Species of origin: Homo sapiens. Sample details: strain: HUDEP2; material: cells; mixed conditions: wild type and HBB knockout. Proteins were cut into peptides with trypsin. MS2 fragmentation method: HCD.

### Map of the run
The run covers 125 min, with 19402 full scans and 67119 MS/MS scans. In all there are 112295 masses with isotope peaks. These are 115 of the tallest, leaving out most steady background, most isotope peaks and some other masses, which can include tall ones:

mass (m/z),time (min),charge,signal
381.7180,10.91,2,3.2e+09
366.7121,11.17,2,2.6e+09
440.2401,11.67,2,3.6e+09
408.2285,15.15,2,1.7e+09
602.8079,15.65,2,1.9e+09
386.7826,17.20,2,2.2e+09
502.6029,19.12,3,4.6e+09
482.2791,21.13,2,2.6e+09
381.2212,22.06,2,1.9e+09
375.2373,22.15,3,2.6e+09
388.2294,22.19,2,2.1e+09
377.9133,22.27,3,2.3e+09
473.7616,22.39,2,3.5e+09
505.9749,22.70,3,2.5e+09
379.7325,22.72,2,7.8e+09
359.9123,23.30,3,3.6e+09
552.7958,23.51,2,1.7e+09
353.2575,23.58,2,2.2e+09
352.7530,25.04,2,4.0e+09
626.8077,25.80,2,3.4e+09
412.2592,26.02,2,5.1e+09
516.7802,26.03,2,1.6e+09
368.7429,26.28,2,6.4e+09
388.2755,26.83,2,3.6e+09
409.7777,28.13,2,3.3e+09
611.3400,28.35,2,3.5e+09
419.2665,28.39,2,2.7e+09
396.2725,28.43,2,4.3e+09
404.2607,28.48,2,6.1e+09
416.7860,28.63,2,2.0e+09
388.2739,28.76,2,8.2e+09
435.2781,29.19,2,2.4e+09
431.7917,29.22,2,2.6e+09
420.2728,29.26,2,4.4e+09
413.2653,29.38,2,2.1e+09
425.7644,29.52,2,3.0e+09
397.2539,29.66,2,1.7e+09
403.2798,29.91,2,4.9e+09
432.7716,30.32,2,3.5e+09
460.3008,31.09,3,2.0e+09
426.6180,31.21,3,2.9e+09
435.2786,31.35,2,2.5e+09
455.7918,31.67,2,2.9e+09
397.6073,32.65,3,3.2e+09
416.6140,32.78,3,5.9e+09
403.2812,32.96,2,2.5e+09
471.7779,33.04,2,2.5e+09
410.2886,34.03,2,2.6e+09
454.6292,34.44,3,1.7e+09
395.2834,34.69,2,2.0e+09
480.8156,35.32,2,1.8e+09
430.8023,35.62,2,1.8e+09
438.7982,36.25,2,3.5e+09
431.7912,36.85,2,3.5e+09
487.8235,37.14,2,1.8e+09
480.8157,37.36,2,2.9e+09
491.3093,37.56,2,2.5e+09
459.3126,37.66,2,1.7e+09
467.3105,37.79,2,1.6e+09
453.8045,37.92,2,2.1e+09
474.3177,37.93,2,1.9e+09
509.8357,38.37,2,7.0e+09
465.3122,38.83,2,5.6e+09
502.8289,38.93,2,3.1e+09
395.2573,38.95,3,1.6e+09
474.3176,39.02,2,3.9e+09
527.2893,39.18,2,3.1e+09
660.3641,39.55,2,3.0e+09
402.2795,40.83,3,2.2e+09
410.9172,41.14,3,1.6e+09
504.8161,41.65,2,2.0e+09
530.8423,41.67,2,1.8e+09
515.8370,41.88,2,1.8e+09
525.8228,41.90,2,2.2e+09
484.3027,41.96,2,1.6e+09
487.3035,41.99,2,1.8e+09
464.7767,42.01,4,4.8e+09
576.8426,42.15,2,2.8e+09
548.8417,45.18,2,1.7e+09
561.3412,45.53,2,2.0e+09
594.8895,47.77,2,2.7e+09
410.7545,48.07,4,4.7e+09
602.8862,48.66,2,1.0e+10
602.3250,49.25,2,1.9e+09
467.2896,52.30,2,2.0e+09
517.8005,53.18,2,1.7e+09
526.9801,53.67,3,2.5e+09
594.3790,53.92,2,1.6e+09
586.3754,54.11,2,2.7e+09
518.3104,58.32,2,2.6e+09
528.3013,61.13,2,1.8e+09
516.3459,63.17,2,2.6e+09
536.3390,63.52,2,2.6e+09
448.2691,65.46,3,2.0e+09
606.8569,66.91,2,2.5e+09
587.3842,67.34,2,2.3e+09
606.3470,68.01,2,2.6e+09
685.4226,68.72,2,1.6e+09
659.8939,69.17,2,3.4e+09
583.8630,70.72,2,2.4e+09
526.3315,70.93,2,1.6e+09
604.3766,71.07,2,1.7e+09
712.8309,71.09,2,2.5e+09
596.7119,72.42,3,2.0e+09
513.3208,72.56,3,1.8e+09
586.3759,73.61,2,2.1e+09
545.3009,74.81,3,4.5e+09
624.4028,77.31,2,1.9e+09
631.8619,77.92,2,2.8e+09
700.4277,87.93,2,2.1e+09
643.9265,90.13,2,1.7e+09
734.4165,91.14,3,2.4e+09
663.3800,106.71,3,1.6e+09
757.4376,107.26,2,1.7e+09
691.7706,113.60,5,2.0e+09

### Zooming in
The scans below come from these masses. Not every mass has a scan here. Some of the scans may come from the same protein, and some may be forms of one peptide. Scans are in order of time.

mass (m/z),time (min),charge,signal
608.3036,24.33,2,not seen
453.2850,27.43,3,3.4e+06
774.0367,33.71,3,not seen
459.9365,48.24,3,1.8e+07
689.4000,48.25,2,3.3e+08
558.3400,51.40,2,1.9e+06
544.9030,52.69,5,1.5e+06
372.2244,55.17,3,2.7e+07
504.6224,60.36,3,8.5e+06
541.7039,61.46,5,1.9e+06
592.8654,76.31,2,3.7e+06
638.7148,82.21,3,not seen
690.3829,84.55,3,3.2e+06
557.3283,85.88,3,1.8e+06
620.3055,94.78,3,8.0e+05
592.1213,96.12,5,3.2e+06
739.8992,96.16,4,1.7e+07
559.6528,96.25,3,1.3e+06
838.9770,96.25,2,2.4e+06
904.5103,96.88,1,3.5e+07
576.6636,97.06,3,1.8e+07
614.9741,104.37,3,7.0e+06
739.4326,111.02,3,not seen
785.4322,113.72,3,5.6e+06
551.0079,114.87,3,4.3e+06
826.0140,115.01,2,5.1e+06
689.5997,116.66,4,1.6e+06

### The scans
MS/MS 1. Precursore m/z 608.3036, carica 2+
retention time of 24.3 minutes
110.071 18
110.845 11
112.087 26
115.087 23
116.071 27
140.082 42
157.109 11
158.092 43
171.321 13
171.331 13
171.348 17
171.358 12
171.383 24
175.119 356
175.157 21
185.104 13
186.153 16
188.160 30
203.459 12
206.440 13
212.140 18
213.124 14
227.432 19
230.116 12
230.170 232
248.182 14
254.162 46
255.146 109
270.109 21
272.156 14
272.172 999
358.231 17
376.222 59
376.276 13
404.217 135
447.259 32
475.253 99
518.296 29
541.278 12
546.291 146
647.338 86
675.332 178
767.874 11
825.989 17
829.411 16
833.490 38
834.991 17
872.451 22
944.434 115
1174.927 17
Match: [+229.1629]-C[+71.0371]AAEPGDPR
Chance of being right: 0.90
Protein: Beta-1,3-galactosyltransferase 6 (B3GALT6, Q96L58)
Peak identities: y2 = 272.172; y1 = 175.119; tag ion = 230.170; b4 = 675.332; b3 = 546.291; b1 = 404.217; b7 = 944.434; y2-NH3 = 255.146; b2 = 475.253; a4 = 647.338; a1 = 376.222; y2-H2O = 254.162; y1-NH3 = 158.092; a2 = 447.259; a3 = 518.296; R-NH3 immonium = 112.087; PGD internal = 270.109; b6 = 829.411; y5 = 541.278; y1-H2O = 157.109

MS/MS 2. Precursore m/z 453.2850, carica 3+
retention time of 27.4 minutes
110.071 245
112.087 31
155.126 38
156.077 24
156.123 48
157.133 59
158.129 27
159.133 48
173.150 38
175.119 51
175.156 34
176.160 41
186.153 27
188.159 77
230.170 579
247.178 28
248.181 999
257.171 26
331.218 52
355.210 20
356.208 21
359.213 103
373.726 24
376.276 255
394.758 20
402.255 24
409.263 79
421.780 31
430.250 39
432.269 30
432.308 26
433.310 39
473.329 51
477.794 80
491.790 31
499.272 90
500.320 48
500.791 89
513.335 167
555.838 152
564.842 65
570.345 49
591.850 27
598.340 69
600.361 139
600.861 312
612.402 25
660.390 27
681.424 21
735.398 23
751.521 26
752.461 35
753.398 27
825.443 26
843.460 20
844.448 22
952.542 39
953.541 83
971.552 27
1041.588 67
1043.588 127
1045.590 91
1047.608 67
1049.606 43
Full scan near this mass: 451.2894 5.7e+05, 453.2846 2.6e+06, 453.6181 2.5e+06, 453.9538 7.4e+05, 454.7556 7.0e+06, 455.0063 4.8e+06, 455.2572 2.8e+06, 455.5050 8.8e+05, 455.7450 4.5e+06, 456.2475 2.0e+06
Match: unassigned

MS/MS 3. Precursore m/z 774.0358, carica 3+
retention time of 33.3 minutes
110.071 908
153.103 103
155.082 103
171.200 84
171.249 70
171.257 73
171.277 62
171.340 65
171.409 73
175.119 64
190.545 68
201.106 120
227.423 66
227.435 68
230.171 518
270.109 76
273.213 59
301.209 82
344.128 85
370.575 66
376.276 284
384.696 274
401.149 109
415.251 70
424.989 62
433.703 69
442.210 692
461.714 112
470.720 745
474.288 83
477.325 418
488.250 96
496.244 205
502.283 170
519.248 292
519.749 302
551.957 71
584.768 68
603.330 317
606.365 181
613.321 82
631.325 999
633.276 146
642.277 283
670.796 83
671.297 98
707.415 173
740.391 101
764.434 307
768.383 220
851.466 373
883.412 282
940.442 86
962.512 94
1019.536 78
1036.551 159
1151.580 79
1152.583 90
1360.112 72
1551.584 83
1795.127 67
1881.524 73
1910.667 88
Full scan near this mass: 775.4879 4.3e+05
Match: unidentified

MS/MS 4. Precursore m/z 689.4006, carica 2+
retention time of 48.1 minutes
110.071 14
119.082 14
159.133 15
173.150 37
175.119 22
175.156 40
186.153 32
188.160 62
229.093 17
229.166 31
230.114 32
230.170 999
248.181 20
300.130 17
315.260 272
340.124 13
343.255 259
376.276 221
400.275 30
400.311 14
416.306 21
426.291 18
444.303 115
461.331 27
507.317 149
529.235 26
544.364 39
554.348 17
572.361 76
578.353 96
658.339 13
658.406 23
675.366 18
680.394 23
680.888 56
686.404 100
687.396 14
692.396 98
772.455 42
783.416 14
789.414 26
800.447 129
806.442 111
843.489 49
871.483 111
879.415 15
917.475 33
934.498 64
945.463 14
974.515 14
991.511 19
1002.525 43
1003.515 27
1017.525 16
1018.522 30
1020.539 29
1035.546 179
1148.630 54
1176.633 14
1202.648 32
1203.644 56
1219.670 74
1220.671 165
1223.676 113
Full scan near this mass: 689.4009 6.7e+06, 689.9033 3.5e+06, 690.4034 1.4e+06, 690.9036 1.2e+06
Match: [+229.1629]-ITQNNAMK[+229.1629]
Chance of being right: 0.99
Protein: U1 small nuclear ribonucleoprotein A (SNRPA, P09012)
Peak identities: tag ion = 230.170; a1 = 315.260; b1 = 343.255; y1 = 376.276; y7 = 1035.546; y2 = 507.317; b5 = 800.447; b2 = 444.303; b6 = 871.483; y5 = 806.442; b4 = 686.404; y4 = 692.396; y3 = 578.353; b3 = 572.361; y6 = 934.498; precursor-NH3++ = 680.888; a6 = 843.489; b7 = 1002.525; a5 = 772.455; a3 = 544.364; y6-NH3 = 917.475; TQ internal = 230.114; y7-NH3 = 1018.522; y5-NH3 = 789.414; a4 = 658.406; precursor-H2O++ = 680.394; a2 = 416.306; y4-NH3 = 675.366; b2-H2O = 426.291; NNA internal = 300.130; NN internal = 229.093; b3-H2O = 554.348; b5-NH3 = 783.416

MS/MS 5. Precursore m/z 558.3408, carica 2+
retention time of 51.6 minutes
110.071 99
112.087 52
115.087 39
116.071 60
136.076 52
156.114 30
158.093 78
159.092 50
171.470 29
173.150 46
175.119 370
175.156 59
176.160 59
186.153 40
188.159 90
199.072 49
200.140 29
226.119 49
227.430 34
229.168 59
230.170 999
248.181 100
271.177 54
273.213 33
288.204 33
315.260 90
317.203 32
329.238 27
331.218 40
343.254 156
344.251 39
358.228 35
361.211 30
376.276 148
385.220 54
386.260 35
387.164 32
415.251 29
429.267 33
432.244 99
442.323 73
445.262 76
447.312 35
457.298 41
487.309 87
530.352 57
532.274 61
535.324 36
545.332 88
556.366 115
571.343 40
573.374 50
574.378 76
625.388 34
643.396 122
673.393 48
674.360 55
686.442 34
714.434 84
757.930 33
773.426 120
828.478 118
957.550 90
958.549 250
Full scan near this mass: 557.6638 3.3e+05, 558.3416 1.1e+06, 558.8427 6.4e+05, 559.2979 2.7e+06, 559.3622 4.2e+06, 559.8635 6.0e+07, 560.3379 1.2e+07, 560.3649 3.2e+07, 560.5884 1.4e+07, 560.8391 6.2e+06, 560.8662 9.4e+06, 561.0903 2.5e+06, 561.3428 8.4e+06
Match: [+229.1629]-LVNSANIR
Chance of being right: 0.99
Protein: Nocturnin (NOCT, Q9UK39)
Peak identities: tag ion = 230.170; y1 = 175.119; b1 = 343.254; b4 = 643.396; y7 = 773.426; b6 = 828.478; b3 = 556.366; a1 = 315.260; b5 = 714.434; y1-NH3 = 158.093; b2 = 442.323; y6 = 674.360; y2-NH3 = 271.177; y3-NH3 = 385.220; R-NH3 immonium = 112.087; b4-H2O = 625.388; a5 = 686.442; y2 = 288.204; NSAN internal = 387.164

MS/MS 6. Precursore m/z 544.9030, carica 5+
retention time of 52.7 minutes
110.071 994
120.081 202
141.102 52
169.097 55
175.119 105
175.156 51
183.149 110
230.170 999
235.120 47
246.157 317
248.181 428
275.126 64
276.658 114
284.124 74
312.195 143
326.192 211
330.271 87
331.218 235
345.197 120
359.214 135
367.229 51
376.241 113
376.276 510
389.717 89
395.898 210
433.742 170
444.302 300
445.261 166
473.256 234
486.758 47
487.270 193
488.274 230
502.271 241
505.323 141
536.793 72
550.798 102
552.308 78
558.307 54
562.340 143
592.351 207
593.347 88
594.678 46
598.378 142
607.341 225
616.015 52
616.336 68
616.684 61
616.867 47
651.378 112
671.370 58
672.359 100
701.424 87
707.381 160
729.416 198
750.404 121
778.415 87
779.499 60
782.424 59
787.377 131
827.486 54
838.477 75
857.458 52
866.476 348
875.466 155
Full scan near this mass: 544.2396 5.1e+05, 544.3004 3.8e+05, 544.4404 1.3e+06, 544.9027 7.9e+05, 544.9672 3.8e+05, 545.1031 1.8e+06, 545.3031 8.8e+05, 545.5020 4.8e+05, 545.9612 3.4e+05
Match: [+229.1629]-TLPGMHHPIQM[+15.9949]K[+229.1629]PADSEK[+229.1629]
Chance of being right: 0.99
Protein: CUGBP Elav-like family member 2 (CELF2, O95319)
Peak identities: tag ion = 230.170; H immonium = 110.071; y1 = 376.276; b6 = 866.476; b2 = 444.302; b7++ = 502.271; b1 = 331.218; b9++ = 607.341; y3 = 592.351; b5 = 729.416; b6++ = 433.742; y4 = 707.381; y6 = 875.466; b4 = 598.378; y2 = 505.323; b8++ = 550.798; a5 = 701.424; y5 = 778.415; a6 = 838.477; PAD internal = 284.124; HH internal = 275.126; b10++ = 671.370; PA internal = 169.097; PA-CO internal = 141.102; y6-H2O = 857.458; b12+++ = 616.015; y7++ = 616.867; HP internal = 235.120

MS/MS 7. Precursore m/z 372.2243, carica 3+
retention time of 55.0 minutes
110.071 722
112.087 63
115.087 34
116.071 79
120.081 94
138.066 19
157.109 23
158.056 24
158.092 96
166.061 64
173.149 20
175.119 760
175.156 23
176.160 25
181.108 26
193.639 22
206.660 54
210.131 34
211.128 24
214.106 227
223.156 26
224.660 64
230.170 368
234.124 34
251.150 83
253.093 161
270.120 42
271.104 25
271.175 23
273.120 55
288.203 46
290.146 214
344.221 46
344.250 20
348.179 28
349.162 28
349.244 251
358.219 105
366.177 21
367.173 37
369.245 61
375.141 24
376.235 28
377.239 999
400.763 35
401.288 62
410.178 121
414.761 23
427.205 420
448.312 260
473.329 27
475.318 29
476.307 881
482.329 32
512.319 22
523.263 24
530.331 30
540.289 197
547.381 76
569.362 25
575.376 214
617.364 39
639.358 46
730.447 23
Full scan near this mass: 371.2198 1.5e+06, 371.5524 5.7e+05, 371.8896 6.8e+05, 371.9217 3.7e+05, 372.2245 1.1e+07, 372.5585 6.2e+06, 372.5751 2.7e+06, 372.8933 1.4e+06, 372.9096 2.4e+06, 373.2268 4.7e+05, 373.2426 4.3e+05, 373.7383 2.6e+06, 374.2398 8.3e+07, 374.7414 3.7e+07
Match: [+229.1629]-FVVIHDR
Chance of being right: 0.99
Protein: DNA methyltransferase 1-associated protein 1 (DMAP1, Q9NPF5)
Peak identities: b1 = 377.239; b2 = 476.307; y1 = 175.119; H immonium = 110.071; y3 = 427.205; tag ion = 230.170; a2 = 448.312; a1 = 349.244; y3++ = 214.106; y2 = 290.146; b3 = 575.376; y4 = 540.289; HD internal = 253.093; y3-NH3 = 410.178; y1-NH3 = 158.092; F immonium = 120.081; IH internal = 251.150; a3 = 547.381; R-NH3 immonium = 112.087; y2-NH3 = 273.120; y5 = 639.358; IH-CO internal = 223.156; y4-NH3 = 523.263; y1-H2O = 157.109; IHD internal = 366.177
Apparently also in the isolation window: [+229.1629]-RLSELLR (3+, m/z 372.58): y2 = 288.203; y3 = 401.288; y4 = 530.331; y5 = 617.364; y6 = 730.447

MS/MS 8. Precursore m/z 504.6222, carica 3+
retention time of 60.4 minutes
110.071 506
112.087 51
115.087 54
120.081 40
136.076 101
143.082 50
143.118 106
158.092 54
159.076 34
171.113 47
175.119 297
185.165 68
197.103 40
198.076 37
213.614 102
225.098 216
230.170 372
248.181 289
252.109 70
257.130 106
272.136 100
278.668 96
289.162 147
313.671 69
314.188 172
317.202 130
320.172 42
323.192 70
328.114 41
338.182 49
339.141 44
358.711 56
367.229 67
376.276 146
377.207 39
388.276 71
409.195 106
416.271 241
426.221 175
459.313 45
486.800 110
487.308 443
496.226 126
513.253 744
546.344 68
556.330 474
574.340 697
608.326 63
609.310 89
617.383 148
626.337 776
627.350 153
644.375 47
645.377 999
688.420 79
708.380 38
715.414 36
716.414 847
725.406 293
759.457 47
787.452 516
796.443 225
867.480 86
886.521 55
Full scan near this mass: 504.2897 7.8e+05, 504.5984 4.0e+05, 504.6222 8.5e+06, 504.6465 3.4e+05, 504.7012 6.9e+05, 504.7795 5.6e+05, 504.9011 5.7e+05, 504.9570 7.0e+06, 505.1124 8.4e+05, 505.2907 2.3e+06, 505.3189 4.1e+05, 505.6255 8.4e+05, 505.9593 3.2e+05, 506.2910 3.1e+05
Match: [+229.1629]-SVASAAAVLSHNR
Chance of being right: 0.99
Protein: Dolichyl-diphosphooligosaccharide--protein glycosyltransferase subunit 2 (RPN2, P04844)
Peak identities: b5 = 645.377; b6 = 716.414; y5 = 626.337; y4 = 513.253; b4 = 574.340; b7 = 787.452; H immonium = 110.071; b4-H2O = 556.330; b3 = 487.308; tag ion = 230.170; y1 = 175.119; y6 = 725.406; b2 = 416.271; y7 = 796.443; SH internal = 225.098; y3 = 426.221; a5 = 617.383; y2 = 289.162; b1 = 317.202; y4-NH3 = 496.226; y4++ = 257.130; VA-CO internal = 143.118; y3-NH3 = 409.195; y3++ = 213.614; y2-NH3 = 272.136; y5-NH3 = 609.310; y8 = 867.480; a6 = 688.420; a2 = 388.276; HN internal = 252.109; y5++ = 313.671; a4 = 546.344; y5-H2O = 608.326; b8 = 886.521; AA-CO internal = 115.087; y1-NH3 = 158.092; R-NH3 immonium = 112.087; AA internal = 143.082; LSH internal = 338.182; VA internal = 171.113; a7 = 759.457; a3 = 459.313; SHN internal = 339.141; LSH-H2O internal = 320.172; SH-CO internal = 197.103; y6-NH3 = 708.380; AS internal = 159.076

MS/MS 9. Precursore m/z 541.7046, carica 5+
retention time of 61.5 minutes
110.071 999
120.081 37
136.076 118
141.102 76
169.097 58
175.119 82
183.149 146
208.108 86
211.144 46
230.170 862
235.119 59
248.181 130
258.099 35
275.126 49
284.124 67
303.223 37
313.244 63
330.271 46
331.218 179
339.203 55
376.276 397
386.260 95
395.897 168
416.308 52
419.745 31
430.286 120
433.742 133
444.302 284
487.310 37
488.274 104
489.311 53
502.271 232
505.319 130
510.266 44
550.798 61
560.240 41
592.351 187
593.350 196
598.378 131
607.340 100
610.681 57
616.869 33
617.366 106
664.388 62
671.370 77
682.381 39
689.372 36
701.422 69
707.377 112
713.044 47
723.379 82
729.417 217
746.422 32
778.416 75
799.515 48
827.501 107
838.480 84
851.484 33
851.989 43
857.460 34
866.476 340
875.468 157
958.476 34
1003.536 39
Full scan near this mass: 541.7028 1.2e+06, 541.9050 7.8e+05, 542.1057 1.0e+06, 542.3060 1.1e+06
Against scan 6, the neutral mass is about 15.99 Da lighter. The peaks in common include scan 6's b10++, y1, y2, y3, y4, y5, y6 and y7++. Shifted by that mass, divided by the ion's charge: that scan's b12+++ to 610.681.
Match: [+229.1629]-TLPGMHHPIQMK[+229.1629]PADSEK[+229.1629]
Chance of being right: 0.99
Protein: CUGBP Elav-like family member 2 (CELF2, O95319)
Peak identities: H immonium = 110.071; tag ion = 230.170; y1 = 376.276; b6 = 866.476; b2 = 444.302; b7++ = 502.271; b5 = 729.417; y3 = 592.351; b1 = 331.218; y6 = 875.468; LP-CO internal = 183.149; b6++ = 433.742; b4 = 598.378; y2 = 505.319; y4 = 707.377; PIQMK[+229.1629] internal = 827.501; QMK[+229.1629] internal = 617.366; b9++ = 607.340; a6 = 838.480; b10++ = 671.370; PA-CO internal = 141.102; y5 = 778.416; a5 = 701.422; PAD internal = 284.124; b8++ = 550.798; HP internal = 235.119; PA internal = 169.097; b12+++ = 610.681; PIQ internal = 339.203; a2 = 416.308; HH internal = 275.126; LP internal = 211.144; y11++ isotope = 851.989; PGMHH internal = 560.240; b7 = 1003.536; y8++ = 682.381; a1 = 303.223; y2-H2O = 487.310; y4-H2O = 689.372; y6-H2O = 857.460; y11++ = 851.484; y7++ = 616.869; y9++ = 746.422

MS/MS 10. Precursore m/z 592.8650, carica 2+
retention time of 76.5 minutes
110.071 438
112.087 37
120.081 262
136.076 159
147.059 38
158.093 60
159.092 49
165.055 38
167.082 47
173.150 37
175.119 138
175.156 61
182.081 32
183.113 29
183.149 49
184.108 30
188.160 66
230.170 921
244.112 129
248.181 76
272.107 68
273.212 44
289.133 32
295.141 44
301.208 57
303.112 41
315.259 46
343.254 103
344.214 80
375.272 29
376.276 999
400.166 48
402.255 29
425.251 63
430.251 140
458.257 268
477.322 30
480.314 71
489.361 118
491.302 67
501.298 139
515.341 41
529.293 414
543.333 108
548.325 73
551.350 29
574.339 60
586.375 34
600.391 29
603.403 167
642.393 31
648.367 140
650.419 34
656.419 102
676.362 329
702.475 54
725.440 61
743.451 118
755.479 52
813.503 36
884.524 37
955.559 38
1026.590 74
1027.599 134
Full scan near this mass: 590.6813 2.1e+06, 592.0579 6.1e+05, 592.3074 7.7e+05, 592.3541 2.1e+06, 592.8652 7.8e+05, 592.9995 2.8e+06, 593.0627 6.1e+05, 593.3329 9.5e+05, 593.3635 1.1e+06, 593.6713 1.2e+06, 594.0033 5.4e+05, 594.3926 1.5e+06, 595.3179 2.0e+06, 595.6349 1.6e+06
Match: [+229.1629]-AEILSPLGR
Chance of being right: 0.90
Protein: Tetratricopeptide repeat protein 13 (TTC13, Q8NBP0)
Peak identities: tag ion = 230.170; b2 = 430.251; y1 = 175.119; b5 = 743.451; b3 = 543.333; b4 = 656.419; y4-NH3 = 425.251; b5-H2O = 725.440; y1-NH3 = 158.093; b1 = 301.208; y7 = 755.479; a1 = 273.212; a3 = 515.341; y8 = 884.524; R-NH3 immonium = 112.087; y6 = 642.393; a2 = 402.255

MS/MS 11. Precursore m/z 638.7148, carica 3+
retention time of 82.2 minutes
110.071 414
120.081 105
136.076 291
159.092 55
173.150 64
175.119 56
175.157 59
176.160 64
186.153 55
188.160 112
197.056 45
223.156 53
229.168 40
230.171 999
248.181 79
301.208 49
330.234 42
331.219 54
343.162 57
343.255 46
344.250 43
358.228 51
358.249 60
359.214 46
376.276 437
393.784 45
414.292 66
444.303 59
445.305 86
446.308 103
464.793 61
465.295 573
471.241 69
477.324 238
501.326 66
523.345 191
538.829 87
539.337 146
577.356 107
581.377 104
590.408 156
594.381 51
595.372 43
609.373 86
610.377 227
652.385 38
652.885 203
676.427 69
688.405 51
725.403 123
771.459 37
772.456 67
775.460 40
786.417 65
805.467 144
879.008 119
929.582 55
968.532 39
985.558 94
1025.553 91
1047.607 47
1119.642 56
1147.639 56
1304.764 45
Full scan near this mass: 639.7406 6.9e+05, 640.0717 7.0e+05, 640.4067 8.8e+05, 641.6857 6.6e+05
Match: [+229.1629]-QK[+229.1629]VDFIDAYK[+229.1629]
Chance of being right: 0.99
Protein: Tetratricopeptide repeat protein 13 (TTC13, Q8NBP0)
Peak identities: tag ion = 230.171; b4++ = 465.295; y1 = 376.276; Y immonium = 136.076; y3 = 610.377; b7++ = 652.885; y2 = 539.337; y4 = 725.403; F immonium = 120.081; y6 = 985.558; b5++ = 538.829; b2++ = 358.249; b4 = 929.582; b8++ = 688.405; b1 = 358.228; b7 = 1304.764; b6++ = 595.372; a1 = 330.234; y6-NH3 = 968.532
Apparently also in the isolation window: [+229.1629]-AIYVEYGYHITK[+229.1629] (3+, m/z 639.03): b2 = 414.292; y2 = 477.324; b3 = 577.356; y3 = 590.408; b4 = 676.427; b5 = 805.467; b7 = 1025.553

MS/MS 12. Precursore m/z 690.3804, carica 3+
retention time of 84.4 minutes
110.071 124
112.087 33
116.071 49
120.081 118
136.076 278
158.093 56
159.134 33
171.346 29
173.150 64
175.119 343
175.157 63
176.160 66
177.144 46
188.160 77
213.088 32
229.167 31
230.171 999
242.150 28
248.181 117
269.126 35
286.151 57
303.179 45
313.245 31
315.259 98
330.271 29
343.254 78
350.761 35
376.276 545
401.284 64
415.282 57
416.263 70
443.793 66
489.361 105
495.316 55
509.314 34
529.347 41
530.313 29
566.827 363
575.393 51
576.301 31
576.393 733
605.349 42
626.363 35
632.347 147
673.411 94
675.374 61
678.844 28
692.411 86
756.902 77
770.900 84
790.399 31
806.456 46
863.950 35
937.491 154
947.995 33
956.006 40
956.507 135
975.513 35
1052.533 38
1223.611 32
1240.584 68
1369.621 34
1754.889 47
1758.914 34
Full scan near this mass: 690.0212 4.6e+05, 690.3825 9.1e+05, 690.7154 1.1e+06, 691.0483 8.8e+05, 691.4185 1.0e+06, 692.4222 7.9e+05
Match: [+229.1629]-IK[+229.1629]EGMDMNYIIQR
Chance of being right: 0.99
Protein: SAP30-binding protein (SAP30BP, Q9UHR5)
Peak identities: tag ion = 230.171; b6++ = 566.827; y1 = 175.119; Y immonium = 136.076; y7 = 937.491; b7++ = 632.347; a1 = 315.259; y5 = 692.411; b9++ = 770.900; b1 = 343.254; y3 = 416.263; y10 = 1240.584; b4++ = 443.793; K[+229.1629]EGM internal = 675.374; b3++ = 415.282; y2-NH3 = 286.151; y1-NH3 = 158.093; y6 = 806.456; y2 = 303.179; y4 = 529.347; y12++ = 863.950; b2++ = 350.761; y11 = 1369.621; b5++ = 509.314; R-NH3 immonium = 112.087; y12+++ = 576.301

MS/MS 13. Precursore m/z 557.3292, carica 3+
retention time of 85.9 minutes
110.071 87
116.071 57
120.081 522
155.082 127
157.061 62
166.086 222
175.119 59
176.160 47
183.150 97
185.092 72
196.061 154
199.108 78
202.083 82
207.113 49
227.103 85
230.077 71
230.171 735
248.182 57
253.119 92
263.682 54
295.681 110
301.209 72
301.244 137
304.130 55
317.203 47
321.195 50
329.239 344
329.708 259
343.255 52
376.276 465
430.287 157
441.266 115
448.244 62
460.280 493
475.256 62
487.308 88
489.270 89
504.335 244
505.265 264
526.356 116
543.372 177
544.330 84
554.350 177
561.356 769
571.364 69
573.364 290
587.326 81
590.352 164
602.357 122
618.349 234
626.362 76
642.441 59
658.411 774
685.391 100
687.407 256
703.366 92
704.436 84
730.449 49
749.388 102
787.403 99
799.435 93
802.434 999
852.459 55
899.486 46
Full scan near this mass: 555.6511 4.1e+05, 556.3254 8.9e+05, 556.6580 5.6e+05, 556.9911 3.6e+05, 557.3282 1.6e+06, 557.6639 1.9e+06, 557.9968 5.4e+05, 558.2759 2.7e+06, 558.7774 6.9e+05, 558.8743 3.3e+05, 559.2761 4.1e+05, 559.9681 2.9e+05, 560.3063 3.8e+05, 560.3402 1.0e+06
Match: [+229.1629]-VMLNDPLPGQK[+229.1629]
Chance of being right: 0.99
Protein: Tetratricopeptide repeat protein 13 (TTC13, Q8NBP0)
Peak identities: b5 = 802.434; y4 = 658.411; y3 = 561.356; tag ion = 230.171; b2 = 460.280; y1 = 376.276; b1 = 329.239; b3 = 573.364; y4++ = 329.708; b4 = 687.407; y2 = 504.335; a1 = 301.244; PG internal = 155.082; y2-NH3 = 487.308; y3-NH3 = 544.330; ND-CO internal = 202.083; ND internal = 230.077; y4-NH3++ = 321.195; b6 = 899.486

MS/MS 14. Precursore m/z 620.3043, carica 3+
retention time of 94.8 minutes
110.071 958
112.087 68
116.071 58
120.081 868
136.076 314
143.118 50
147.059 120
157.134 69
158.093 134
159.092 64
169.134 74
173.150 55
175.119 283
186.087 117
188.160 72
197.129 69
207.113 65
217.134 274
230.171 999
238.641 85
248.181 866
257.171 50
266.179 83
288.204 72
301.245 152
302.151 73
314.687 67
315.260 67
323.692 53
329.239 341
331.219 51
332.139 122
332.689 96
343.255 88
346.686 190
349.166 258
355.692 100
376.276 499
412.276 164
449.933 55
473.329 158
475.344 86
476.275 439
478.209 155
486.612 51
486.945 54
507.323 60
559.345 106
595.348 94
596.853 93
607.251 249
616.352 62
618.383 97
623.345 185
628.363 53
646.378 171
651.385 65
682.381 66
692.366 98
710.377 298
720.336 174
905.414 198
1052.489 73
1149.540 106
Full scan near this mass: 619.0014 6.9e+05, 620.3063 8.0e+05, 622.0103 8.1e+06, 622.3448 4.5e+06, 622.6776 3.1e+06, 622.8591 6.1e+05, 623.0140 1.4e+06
Match: [+229.1629]-VM[+15.9949]FSPFGQIEEC[+71.0371]R
Chance of being right: 0.90
Protein: CUGBP Elav-like family member 2 (CELF2, O95319)
Peak identities: tag ion = 230.171; F immonium = 120.081; b2 = 476.275; b1 = 329.239; b4 = 710.377; y1 = 175.119; y2 = 349.166; y4 = 607.251; y7 = 905.414; b3 = 623.345; y5 = 720.336; b4-CH4SO = 646.378; b2-CH4SO = 412.276; y3 = 478.209; a1 = 301.245; y1-NH3 = 158.093; y2-NH3 = 332.139; b3-CH4SO = 559.345; y9 = 1149.540; b4-H2O = 692.366; a3 = 595.348; PFG internal = 302.151; y8 = 1052.489; R-NH3 immonium = 112.087; a4 = 682.381

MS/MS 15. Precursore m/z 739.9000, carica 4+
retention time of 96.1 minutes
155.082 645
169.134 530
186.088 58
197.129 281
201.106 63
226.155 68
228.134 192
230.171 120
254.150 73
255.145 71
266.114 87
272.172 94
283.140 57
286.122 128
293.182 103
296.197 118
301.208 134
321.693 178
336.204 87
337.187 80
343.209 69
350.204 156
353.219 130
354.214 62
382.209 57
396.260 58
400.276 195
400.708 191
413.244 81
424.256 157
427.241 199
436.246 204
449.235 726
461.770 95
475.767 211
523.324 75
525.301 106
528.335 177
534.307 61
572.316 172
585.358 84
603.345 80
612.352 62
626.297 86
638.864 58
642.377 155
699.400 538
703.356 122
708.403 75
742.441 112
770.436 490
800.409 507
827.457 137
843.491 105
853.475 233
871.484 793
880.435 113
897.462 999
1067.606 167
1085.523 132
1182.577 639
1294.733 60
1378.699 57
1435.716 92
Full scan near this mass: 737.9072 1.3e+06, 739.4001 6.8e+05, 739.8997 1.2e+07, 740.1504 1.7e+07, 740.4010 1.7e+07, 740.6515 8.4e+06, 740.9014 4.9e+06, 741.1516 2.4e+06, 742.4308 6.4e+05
Match: [+229.1629]-AVQGGGATPVVGAVQGPVPGMPPMTQAPR
Chance of being right: 0.99
Protein: U1 small nuclear ribonucleoprotein A (SNRPA, P09012)
Peak identities: y8 = 897.462; b8 = 871.484; y8++ = 449.235; GP internal = 155.082; y11 = 1182.577; b6 = 699.400; PV-CO internal = 169.134; y7 = 800.409; b7 = 770.436; PV internal = 197.129; b8-H2O = 853.475; b2 = 400.276; VQ internal = 228.134; y7++ = 400.708; b3 = 528.335; y5 = 572.316; b10 = 1067.606; PVVGA internal = 424.256; b5 = 642.377; b1 = 301.208; y10 = 1085.523; PVVG internal = 353.219; PGM internal = 286.122; y6 = 703.356; tag ion = 230.171; PVV internal = 296.197; y8-NH3 = 880.435; a7 = 742.441; a8 = 843.491; y2 = 272.172; y14 = 1435.716; PPMTQA internal = 626.297; b4 = 585.358; PVVGAV internal = 523.324; GPV internal = 254.150; y2-NH3 = 255.145; y3 = 343.209; b13 = 1294.733; QG internal = 186.088; y13 = 1378.699; QGP internal = 283.140; VQGP internal = 382.209

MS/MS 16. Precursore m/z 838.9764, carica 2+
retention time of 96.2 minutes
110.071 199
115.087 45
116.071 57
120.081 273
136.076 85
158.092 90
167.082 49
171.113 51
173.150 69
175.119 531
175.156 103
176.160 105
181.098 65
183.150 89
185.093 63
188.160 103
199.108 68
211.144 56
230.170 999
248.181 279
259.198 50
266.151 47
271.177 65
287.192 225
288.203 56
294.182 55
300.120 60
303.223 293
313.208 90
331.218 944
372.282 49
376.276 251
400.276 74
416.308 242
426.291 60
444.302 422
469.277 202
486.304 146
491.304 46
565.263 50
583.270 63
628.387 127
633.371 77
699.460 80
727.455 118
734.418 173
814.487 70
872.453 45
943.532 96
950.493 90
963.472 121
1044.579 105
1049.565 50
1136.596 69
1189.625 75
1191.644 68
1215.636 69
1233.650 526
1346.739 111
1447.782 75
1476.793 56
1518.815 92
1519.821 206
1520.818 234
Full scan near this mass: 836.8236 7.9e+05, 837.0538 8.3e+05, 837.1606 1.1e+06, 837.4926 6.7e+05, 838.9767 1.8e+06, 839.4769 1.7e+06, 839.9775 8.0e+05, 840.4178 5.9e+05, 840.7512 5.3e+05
Match: [+229.1629]-TLPSVSETFPTLR
Chance of being right: 0.99
Protein: Tetratricopeptide repeat protein 13 (TTC13, Q8NBP0)
Peak identities: tag ion = 230.170; b1 = 331.218; y1 = 175.119; y11 = 1233.650; b2 = 444.302; a1 = 303.223; F immonium = 120.081; a2 = 416.308; y4-NH3 = 469.277; y6 = 734.418; y4 = 486.304; b4 = 628.387; b5 = 727.455; y12 = 1346.739; b8 = 1044.579; b7 = 943.532; y1-NH3 = 158.092; y8 = 950.493; LP-CO internal = 183.150; a5 = 699.460; y5 = 633.371; b6 = 814.487; y10 = 1136.596; y11-H2O = 1215.636; b9 = 1191.644; PT internal = 199.108; y2-NH3 = 271.177; PT-H2O internal = 181.098; PS internal = 185.093; b2-H2O = 426.291; y2 = 288.203; LP internal = 211.144; PT-CO internal = 171.113; y9 = 1049.565; PS-H2O internal = 167.082

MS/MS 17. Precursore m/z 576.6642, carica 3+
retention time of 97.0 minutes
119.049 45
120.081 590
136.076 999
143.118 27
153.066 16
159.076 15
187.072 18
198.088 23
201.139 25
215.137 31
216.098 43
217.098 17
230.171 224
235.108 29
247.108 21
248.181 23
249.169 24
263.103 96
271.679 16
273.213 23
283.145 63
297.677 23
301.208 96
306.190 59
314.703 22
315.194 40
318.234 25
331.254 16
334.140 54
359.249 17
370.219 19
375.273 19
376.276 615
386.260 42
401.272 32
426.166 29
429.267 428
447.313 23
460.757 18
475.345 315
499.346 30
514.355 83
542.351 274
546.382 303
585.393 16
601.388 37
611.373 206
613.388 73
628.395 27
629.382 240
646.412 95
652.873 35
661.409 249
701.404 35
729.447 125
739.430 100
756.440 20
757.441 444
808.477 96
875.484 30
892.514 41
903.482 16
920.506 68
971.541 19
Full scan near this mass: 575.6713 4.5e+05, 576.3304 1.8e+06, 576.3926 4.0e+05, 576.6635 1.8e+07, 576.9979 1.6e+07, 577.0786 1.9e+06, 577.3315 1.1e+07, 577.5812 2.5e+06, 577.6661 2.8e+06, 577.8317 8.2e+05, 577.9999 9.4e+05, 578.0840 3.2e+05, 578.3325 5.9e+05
Match: [+229.1629]-AQLSQYFDAVK[+229.1629]
Chance of being right: 0.99
Protein: WW domain-binding protein 11 (WBP11, Q9Y2W2)
Peak identities: Y immonium = 136.076; y1 = 376.276; F immonium = 120.081; b5 = 757.441; b2 = 429.267; y2 = 475.345; y3 = 546.382; b3 = 542.351; y4 = 661.409; b4 = 629.382; tag ion = 230.171; b4-H2O = 611.373; a5 = 729.447; b5-H2O = 739.430; FD internal = 263.103; b1 = 301.208; y5 = 808.477; a3 = 514.355; b6 = 920.506; FDA internal = 334.140; SQ internal = 216.098; a6 = 892.514; a4 = 601.388; a2 = 401.272; FD-CO internal = 235.108; YFD internal = 426.166; SQ-H2O internal = 198.088; a1 = 273.213; y6 = 971.541; DA internal = 187.072; y1-NH3 = 359.249; b6-NH3 = 903.482; DA-CO internal = 159.076

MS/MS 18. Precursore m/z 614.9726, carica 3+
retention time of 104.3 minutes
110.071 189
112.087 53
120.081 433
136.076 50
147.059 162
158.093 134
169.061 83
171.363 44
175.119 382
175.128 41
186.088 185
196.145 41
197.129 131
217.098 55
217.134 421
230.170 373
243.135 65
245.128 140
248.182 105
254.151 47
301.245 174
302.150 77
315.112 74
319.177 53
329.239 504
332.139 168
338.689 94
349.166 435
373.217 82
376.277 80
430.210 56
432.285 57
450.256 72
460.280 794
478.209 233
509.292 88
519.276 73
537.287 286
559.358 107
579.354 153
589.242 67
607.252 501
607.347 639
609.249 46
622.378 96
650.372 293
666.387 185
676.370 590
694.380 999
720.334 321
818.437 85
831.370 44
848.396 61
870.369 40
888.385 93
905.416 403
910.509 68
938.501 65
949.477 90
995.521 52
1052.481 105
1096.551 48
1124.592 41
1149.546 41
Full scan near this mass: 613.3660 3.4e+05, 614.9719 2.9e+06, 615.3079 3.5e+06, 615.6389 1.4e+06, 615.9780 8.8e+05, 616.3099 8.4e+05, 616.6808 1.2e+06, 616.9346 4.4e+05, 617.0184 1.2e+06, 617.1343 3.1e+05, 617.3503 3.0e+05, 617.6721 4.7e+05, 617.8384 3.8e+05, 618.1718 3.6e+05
Compared with scan 14, this peptide measures about 16.00 Da lighter. Shared peaks include that scan's y1, y2, y3, y4, y5, y7, y8 and y9. Moved by the same mass: that scan's b2 to 460.280, b3 to 607.347, b4 to 694.380.
Match: [+229.1629]-VMFSPFGQIEEC[+71.0371]R
Chance of being right: 0.90
Protein: CUGBP Elav-like family member 2 (CELF2, O95319)
Peak identities: b4 = 694.380; b2 = 460.280; b3 = 607.347; b4-H2O = 676.370; b1 = 329.239; y4 = 607.252; y2 = 349.166; F immonium = 120.081; PF-CO internal = 217.134; y7 = 905.416; y1 = 175.119; tag ion = 230.170; y5 = 720.334; y3 = 478.209; GQ internal = 186.088; a4 = 666.387; a1 = 301.245; y2-NH3 = 332.139; a3 = 579.354; PF internal = 245.128; y1-NH3 = 158.093; y8 = 1052.481; y7-NH3 = 888.385; PFG internal = 302.150; a6 = 910.509; y4-H2O = 589.242; b6 = 938.501; IE internal = 243.135; y6 = 848.396; a2 = 432.285; PFGQ internal = 430.210; R-NH3 immonium = 112.087; b7 = 995.521; y6-NH3 = 831.370; y9 = 1149.546

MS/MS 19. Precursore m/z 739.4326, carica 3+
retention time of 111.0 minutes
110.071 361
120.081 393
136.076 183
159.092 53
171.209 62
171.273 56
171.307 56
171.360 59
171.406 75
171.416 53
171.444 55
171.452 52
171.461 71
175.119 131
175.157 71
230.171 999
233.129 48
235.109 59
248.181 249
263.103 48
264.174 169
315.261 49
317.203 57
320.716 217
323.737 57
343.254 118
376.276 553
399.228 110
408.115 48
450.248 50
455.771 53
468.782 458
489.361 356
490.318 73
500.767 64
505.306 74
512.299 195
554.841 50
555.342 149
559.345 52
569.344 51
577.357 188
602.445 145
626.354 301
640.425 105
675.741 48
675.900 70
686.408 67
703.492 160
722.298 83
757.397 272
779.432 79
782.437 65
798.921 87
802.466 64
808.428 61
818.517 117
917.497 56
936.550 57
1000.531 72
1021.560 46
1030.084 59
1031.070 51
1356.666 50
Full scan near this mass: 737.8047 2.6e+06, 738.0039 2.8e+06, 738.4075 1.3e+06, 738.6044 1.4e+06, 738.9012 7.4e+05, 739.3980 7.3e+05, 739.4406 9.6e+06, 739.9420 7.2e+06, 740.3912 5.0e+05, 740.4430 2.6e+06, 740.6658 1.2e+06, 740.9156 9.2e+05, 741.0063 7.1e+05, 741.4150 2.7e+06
Match: [+229.1629]-SK[+229.1629]FDSLDFDTLLK[+229.1629]
Chance of being right: 0.99
Protein: Peroxisome proliferator-activated receptor gamma coactivator-related protein 1 (PPRC1, Q5VV67)
Peak identities: tag ion = 230.171; y1 = 376.276; b4++ = 468.782; F immonium = 120.081; y2 = 489.361; b7++ = 626.354; b9++ = 757.397; b5++ = 512.299; y4 = 703.492; y3 = 602.445; y5 = 818.517; b10-H2O++ = 798.921; b1 = 317.203; b4 = 936.550

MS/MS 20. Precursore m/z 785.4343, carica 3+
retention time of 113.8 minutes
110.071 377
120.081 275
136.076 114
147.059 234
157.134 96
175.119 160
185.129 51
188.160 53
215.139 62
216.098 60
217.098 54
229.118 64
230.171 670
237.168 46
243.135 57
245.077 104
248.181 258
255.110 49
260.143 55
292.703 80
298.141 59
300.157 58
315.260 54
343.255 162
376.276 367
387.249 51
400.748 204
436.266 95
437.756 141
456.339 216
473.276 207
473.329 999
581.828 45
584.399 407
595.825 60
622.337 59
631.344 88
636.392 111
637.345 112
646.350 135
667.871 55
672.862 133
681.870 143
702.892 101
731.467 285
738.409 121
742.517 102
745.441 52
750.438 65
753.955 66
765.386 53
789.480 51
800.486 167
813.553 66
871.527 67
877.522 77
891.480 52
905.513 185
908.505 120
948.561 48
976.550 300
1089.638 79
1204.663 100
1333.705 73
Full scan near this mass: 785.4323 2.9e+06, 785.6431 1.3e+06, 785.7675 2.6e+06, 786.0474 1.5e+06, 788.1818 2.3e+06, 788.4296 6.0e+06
Match: [+229.1629]-LIQFC[+71.0371]AIDELGTNYPK[+229.1629]
Chance of being right: 0.90
Protein: SAP30-binding protein (SAP30BP, Q9UHR5)
Peak identities: y2 = 473.329; tag ion = 230.171; b3 = 584.399; y1 = 376.276; b6 = 976.550; b4 = 731.467; F immonium = 120.081; b2 = 456.339; b5 = 905.513; b1 = 343.255; y6 = 908.505; Y immonium = 136.076; y3 = 636.392; DE internal = 245.077; b8 = 1204.663; AI-CO internal = 157.134; b7 = 1089.638; a5 = 877.522; b9 = 1333.705; y4 = 750.438; ID internal = 229.118; EL-CO internal = 215.139; TN internal = 216.098; AID internal = 300.157; EL internal = 243.135; a1 = 315.260; y6-NH3 = 891.480; AI internal = 185.129; a6 = 948.561; y2++ = 237.168

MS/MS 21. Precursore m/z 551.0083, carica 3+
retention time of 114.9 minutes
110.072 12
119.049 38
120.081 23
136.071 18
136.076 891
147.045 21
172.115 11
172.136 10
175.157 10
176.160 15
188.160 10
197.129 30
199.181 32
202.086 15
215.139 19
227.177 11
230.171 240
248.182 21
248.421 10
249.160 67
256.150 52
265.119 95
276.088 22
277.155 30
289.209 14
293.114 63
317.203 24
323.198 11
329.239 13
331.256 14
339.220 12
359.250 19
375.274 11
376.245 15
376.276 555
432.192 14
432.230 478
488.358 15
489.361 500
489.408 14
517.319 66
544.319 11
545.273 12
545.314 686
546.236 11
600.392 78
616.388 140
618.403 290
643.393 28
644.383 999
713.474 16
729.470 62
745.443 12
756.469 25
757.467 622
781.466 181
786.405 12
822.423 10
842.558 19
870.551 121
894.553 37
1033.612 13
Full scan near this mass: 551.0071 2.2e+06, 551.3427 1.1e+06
Match: [+229.1629]-SDLVLLYELK[+229.1629]
Chance of being right: 0.99
Protein: DNA methyltransferase 1-associated protein 1 (DMAP1, Q9NPF5)
Peak identities: b4 = 644.383; Y immonium = 136.076; b3 = 545.314; b5 = 757.467; y1 = 376.276; y2 = 489.361; b2 = 432.230; y3 = 618.403; tag ion = 230.171; y4 = 781.466; a4 = 616.388; b6 = 870.551; YE-CO internal = 265.119; y3-H2O = 600.392; LY-CO internal = 249.160; a3 = 517.319; YE internal = 293.114; a5 = 729.470; y5 = 894.553; LL-CO internal = 199.181; LY internal = 277.155; b1 = 317.203; y1-NH3 = 359.250; a6 = 842.558; a1 = 289.209; b7 = 1033.612; LL internal = 227.177

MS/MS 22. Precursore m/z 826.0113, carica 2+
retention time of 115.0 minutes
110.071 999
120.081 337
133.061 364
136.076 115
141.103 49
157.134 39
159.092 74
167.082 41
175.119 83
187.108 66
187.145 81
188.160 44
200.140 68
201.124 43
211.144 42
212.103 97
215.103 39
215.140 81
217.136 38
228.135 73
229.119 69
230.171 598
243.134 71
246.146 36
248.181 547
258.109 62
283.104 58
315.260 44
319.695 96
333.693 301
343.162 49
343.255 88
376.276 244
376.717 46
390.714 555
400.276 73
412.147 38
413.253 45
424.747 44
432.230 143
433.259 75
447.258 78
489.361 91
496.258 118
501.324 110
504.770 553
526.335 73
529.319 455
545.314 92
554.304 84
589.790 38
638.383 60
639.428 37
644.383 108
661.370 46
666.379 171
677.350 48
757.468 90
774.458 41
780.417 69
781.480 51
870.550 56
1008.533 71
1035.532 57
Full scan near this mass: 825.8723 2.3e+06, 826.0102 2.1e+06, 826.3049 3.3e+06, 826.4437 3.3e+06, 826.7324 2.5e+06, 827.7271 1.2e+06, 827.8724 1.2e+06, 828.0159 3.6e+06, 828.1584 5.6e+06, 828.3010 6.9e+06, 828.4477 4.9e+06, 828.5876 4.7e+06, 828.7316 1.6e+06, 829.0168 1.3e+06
The same neutral mass as scan 21, in a different charge state and at about the same time. Shared peaks include that scan's b2, b3, b4, b5, b6, y1 and y2.
Match: [+229.1629]-SDLVLLYELK[+229.1629]
Chance of being right: 0.90
Protein: DNA methyltransferase 1-associated protein 1 (DMAP1, Q9NPF5)
Peak identities: tag ion = 230.171; y1 = 376.276; b2 = 432.230; Y immonium = 136.076; b4 = 644.383; b3 = 545.314; y2 = 489.361; b5 = 757.468; b6 = 870.550

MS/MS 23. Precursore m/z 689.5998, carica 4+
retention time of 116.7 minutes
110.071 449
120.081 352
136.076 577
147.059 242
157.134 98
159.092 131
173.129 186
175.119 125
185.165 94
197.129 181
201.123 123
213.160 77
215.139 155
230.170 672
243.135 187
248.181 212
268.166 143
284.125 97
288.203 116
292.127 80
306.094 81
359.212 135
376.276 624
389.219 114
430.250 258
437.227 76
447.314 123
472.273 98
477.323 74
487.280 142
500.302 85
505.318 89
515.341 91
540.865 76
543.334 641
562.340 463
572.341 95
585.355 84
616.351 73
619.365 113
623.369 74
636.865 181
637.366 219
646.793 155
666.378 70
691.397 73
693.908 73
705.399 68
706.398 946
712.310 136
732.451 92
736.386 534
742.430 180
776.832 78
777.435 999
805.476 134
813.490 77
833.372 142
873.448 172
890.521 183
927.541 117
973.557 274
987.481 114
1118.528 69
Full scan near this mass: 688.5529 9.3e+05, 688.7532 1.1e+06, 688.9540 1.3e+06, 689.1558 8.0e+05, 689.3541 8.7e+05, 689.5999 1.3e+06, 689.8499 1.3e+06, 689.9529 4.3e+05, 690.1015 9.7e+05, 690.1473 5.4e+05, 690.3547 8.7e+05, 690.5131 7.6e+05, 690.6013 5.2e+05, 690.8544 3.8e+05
Match: [+229.1629]-EALYALTVLEMC[+71.0371]MNHC[+71.0371]GEK[+229.1629]
Chance of being right: 0.90
Protein: ADP-ribosylation factor-binding protein GGA2 (GGA2, Q9UJY4)
Peak identities: b5 = 777.435; b4 = 706.398; tag ion = 230.170; b3 = 543.334; y1 = 376.276; Y immonium = 136.076; y4 = 736.386; y3 = 562.340; H immonium = 110.071; b7-H2O = 973.557; b2 = 430.250; LE internal = 243.135; TV-CO internal = 173.129; b6 = 890.521; LT-H2O internal = 197.129; y5 = 873.448; LT internal = 215.139; y8++ = 646.793; y11++ = 833.372; y9++ = 712.310; b1 = 359.212; TV internal = 201.123; y6 = 987.481; VL-CO internal = 185.165; a3 = 515.341; y2 = 505.318; MC[+71.0371] internal = 306.094; y10++ = 776.832; VL internal = 213.160; y5++ = 437.227; y7 = 1118.528

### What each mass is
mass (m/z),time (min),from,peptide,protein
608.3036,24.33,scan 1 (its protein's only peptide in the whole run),[+229.1629]-C[+71.0371]AAEPGDPR,B3GALT6 (rests on one peptide)
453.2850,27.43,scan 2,unknown,-
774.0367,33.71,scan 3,unknown,-
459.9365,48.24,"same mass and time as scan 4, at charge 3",[+229.1629]-ITQNNAMK[+229.1629],SNRPA
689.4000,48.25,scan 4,[+229.1629]-ITQNNAMK[+229.1629],SNRPA
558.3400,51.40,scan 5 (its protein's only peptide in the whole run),[+229.1629]-LVNSANIR,NOCT (rests on one peptide)
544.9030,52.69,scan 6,[+229.1629]-TLPGMHHPIQM[+15.9949]K[+229.1629]PADSEK[+229.1629],CELF2
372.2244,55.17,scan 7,[+229.1629]-FVVIHDR,DMAP1
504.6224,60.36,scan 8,[+229.1629]-SVASAAAVLSHNR,RPN2
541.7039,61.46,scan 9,[+229.1629]-TLPGMHHPIQMK[+229.1629]PADSEK[+229.1629],CELF2
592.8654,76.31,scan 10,[+229.1629]-AEILSPLGR,TTC13
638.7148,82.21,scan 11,[+229.1629]-QK[+229.1629]VDFIDAYK[+229.1629],TTC13
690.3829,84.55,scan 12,[+229.1629]-IK[+229.1629]EGMDMNYIIQR,SAP30BP
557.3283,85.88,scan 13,[+229.1629]-VMLNDPLPGQK[+229.1629],TTC13
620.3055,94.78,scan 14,[+229.1629]-VM[+15.9949]FSPFGQIEEC[+71.0371]R,CELF2
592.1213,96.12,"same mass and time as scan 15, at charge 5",[+229.1629]-AVQGGGATPVVGAVQGPVPGMPPMTQAPR,SNRPA
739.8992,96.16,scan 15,[+229.1629]-AVQGGGATPVVGAVQGPVPGMPPMTQAPR,SNRPA
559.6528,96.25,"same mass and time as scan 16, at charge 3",[+229.1629]-TLPSVSETFPTLR,TTC13
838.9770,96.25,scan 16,[+229.1629]-TLPSVSETFPTLR,TTC13
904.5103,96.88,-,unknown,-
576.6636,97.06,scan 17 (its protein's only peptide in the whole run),[+229.1629]-AQLSQYFDAVK[+229.1629],WBP11 (rests on one peptide)
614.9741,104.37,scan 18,[+229.1629]-VMFSPFGQIEEC[+71.0371]R,CELF2
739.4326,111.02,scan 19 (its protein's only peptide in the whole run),[+229.1629]-SK[+229.1629]FDSLDFDTLLK[+229.1629],PPRC1 (rests on one peptide)
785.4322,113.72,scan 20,[+229.1629]-LIQFC[+71.0371]AIDELGTNYPK[+229.1629],SAP30BP
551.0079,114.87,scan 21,[+229.1629]-SDLVLLYELK[+229.1629],DMAP1
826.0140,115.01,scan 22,[+229.1629]-SDLVLLYELK[+229.1629],DMAP1
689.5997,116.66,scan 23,[+229.1629]-EALYALTVLEMC[+71.0371]MNHC[+71.0371]GEK[+229.1629],GGA2

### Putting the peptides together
- Scans 4 and 15: 2 peptides of U1 small nuclear ribonucleoprotein A (SNRPA, P09012). These scans cover residues 124-152 and 269-276 of its 282 residues.
- Scans 6, 9, 14 and 18: 2 peptides of CUGBP Elav-like family member 2 (CELF2, O95319). These scans cover residues 108-125 and 150-162 of its 508 residues.
- Scans 7, 21 and 22: 2 peptides of DNA methyltransferase 1-associated protein 1 (DMAP1, Q9NPF5). These scans cover residues 171-177 and 369-378 of its 467 residues.
- Scans 10, 11, 13 and 16: 4 peptides of Tetratricopeptide repeat protein 13 (TTC13, Q8NBP0). These scans cover residues 223-231, 312-321, 411-421 and 830-842 of its 860 residues.
- Scans 12 and 20: 2 peptides of SAP30-binding protein (SAP30BP, Q9UHR5). These scans cover residues 143-155 and 168-183 of its 308 residues.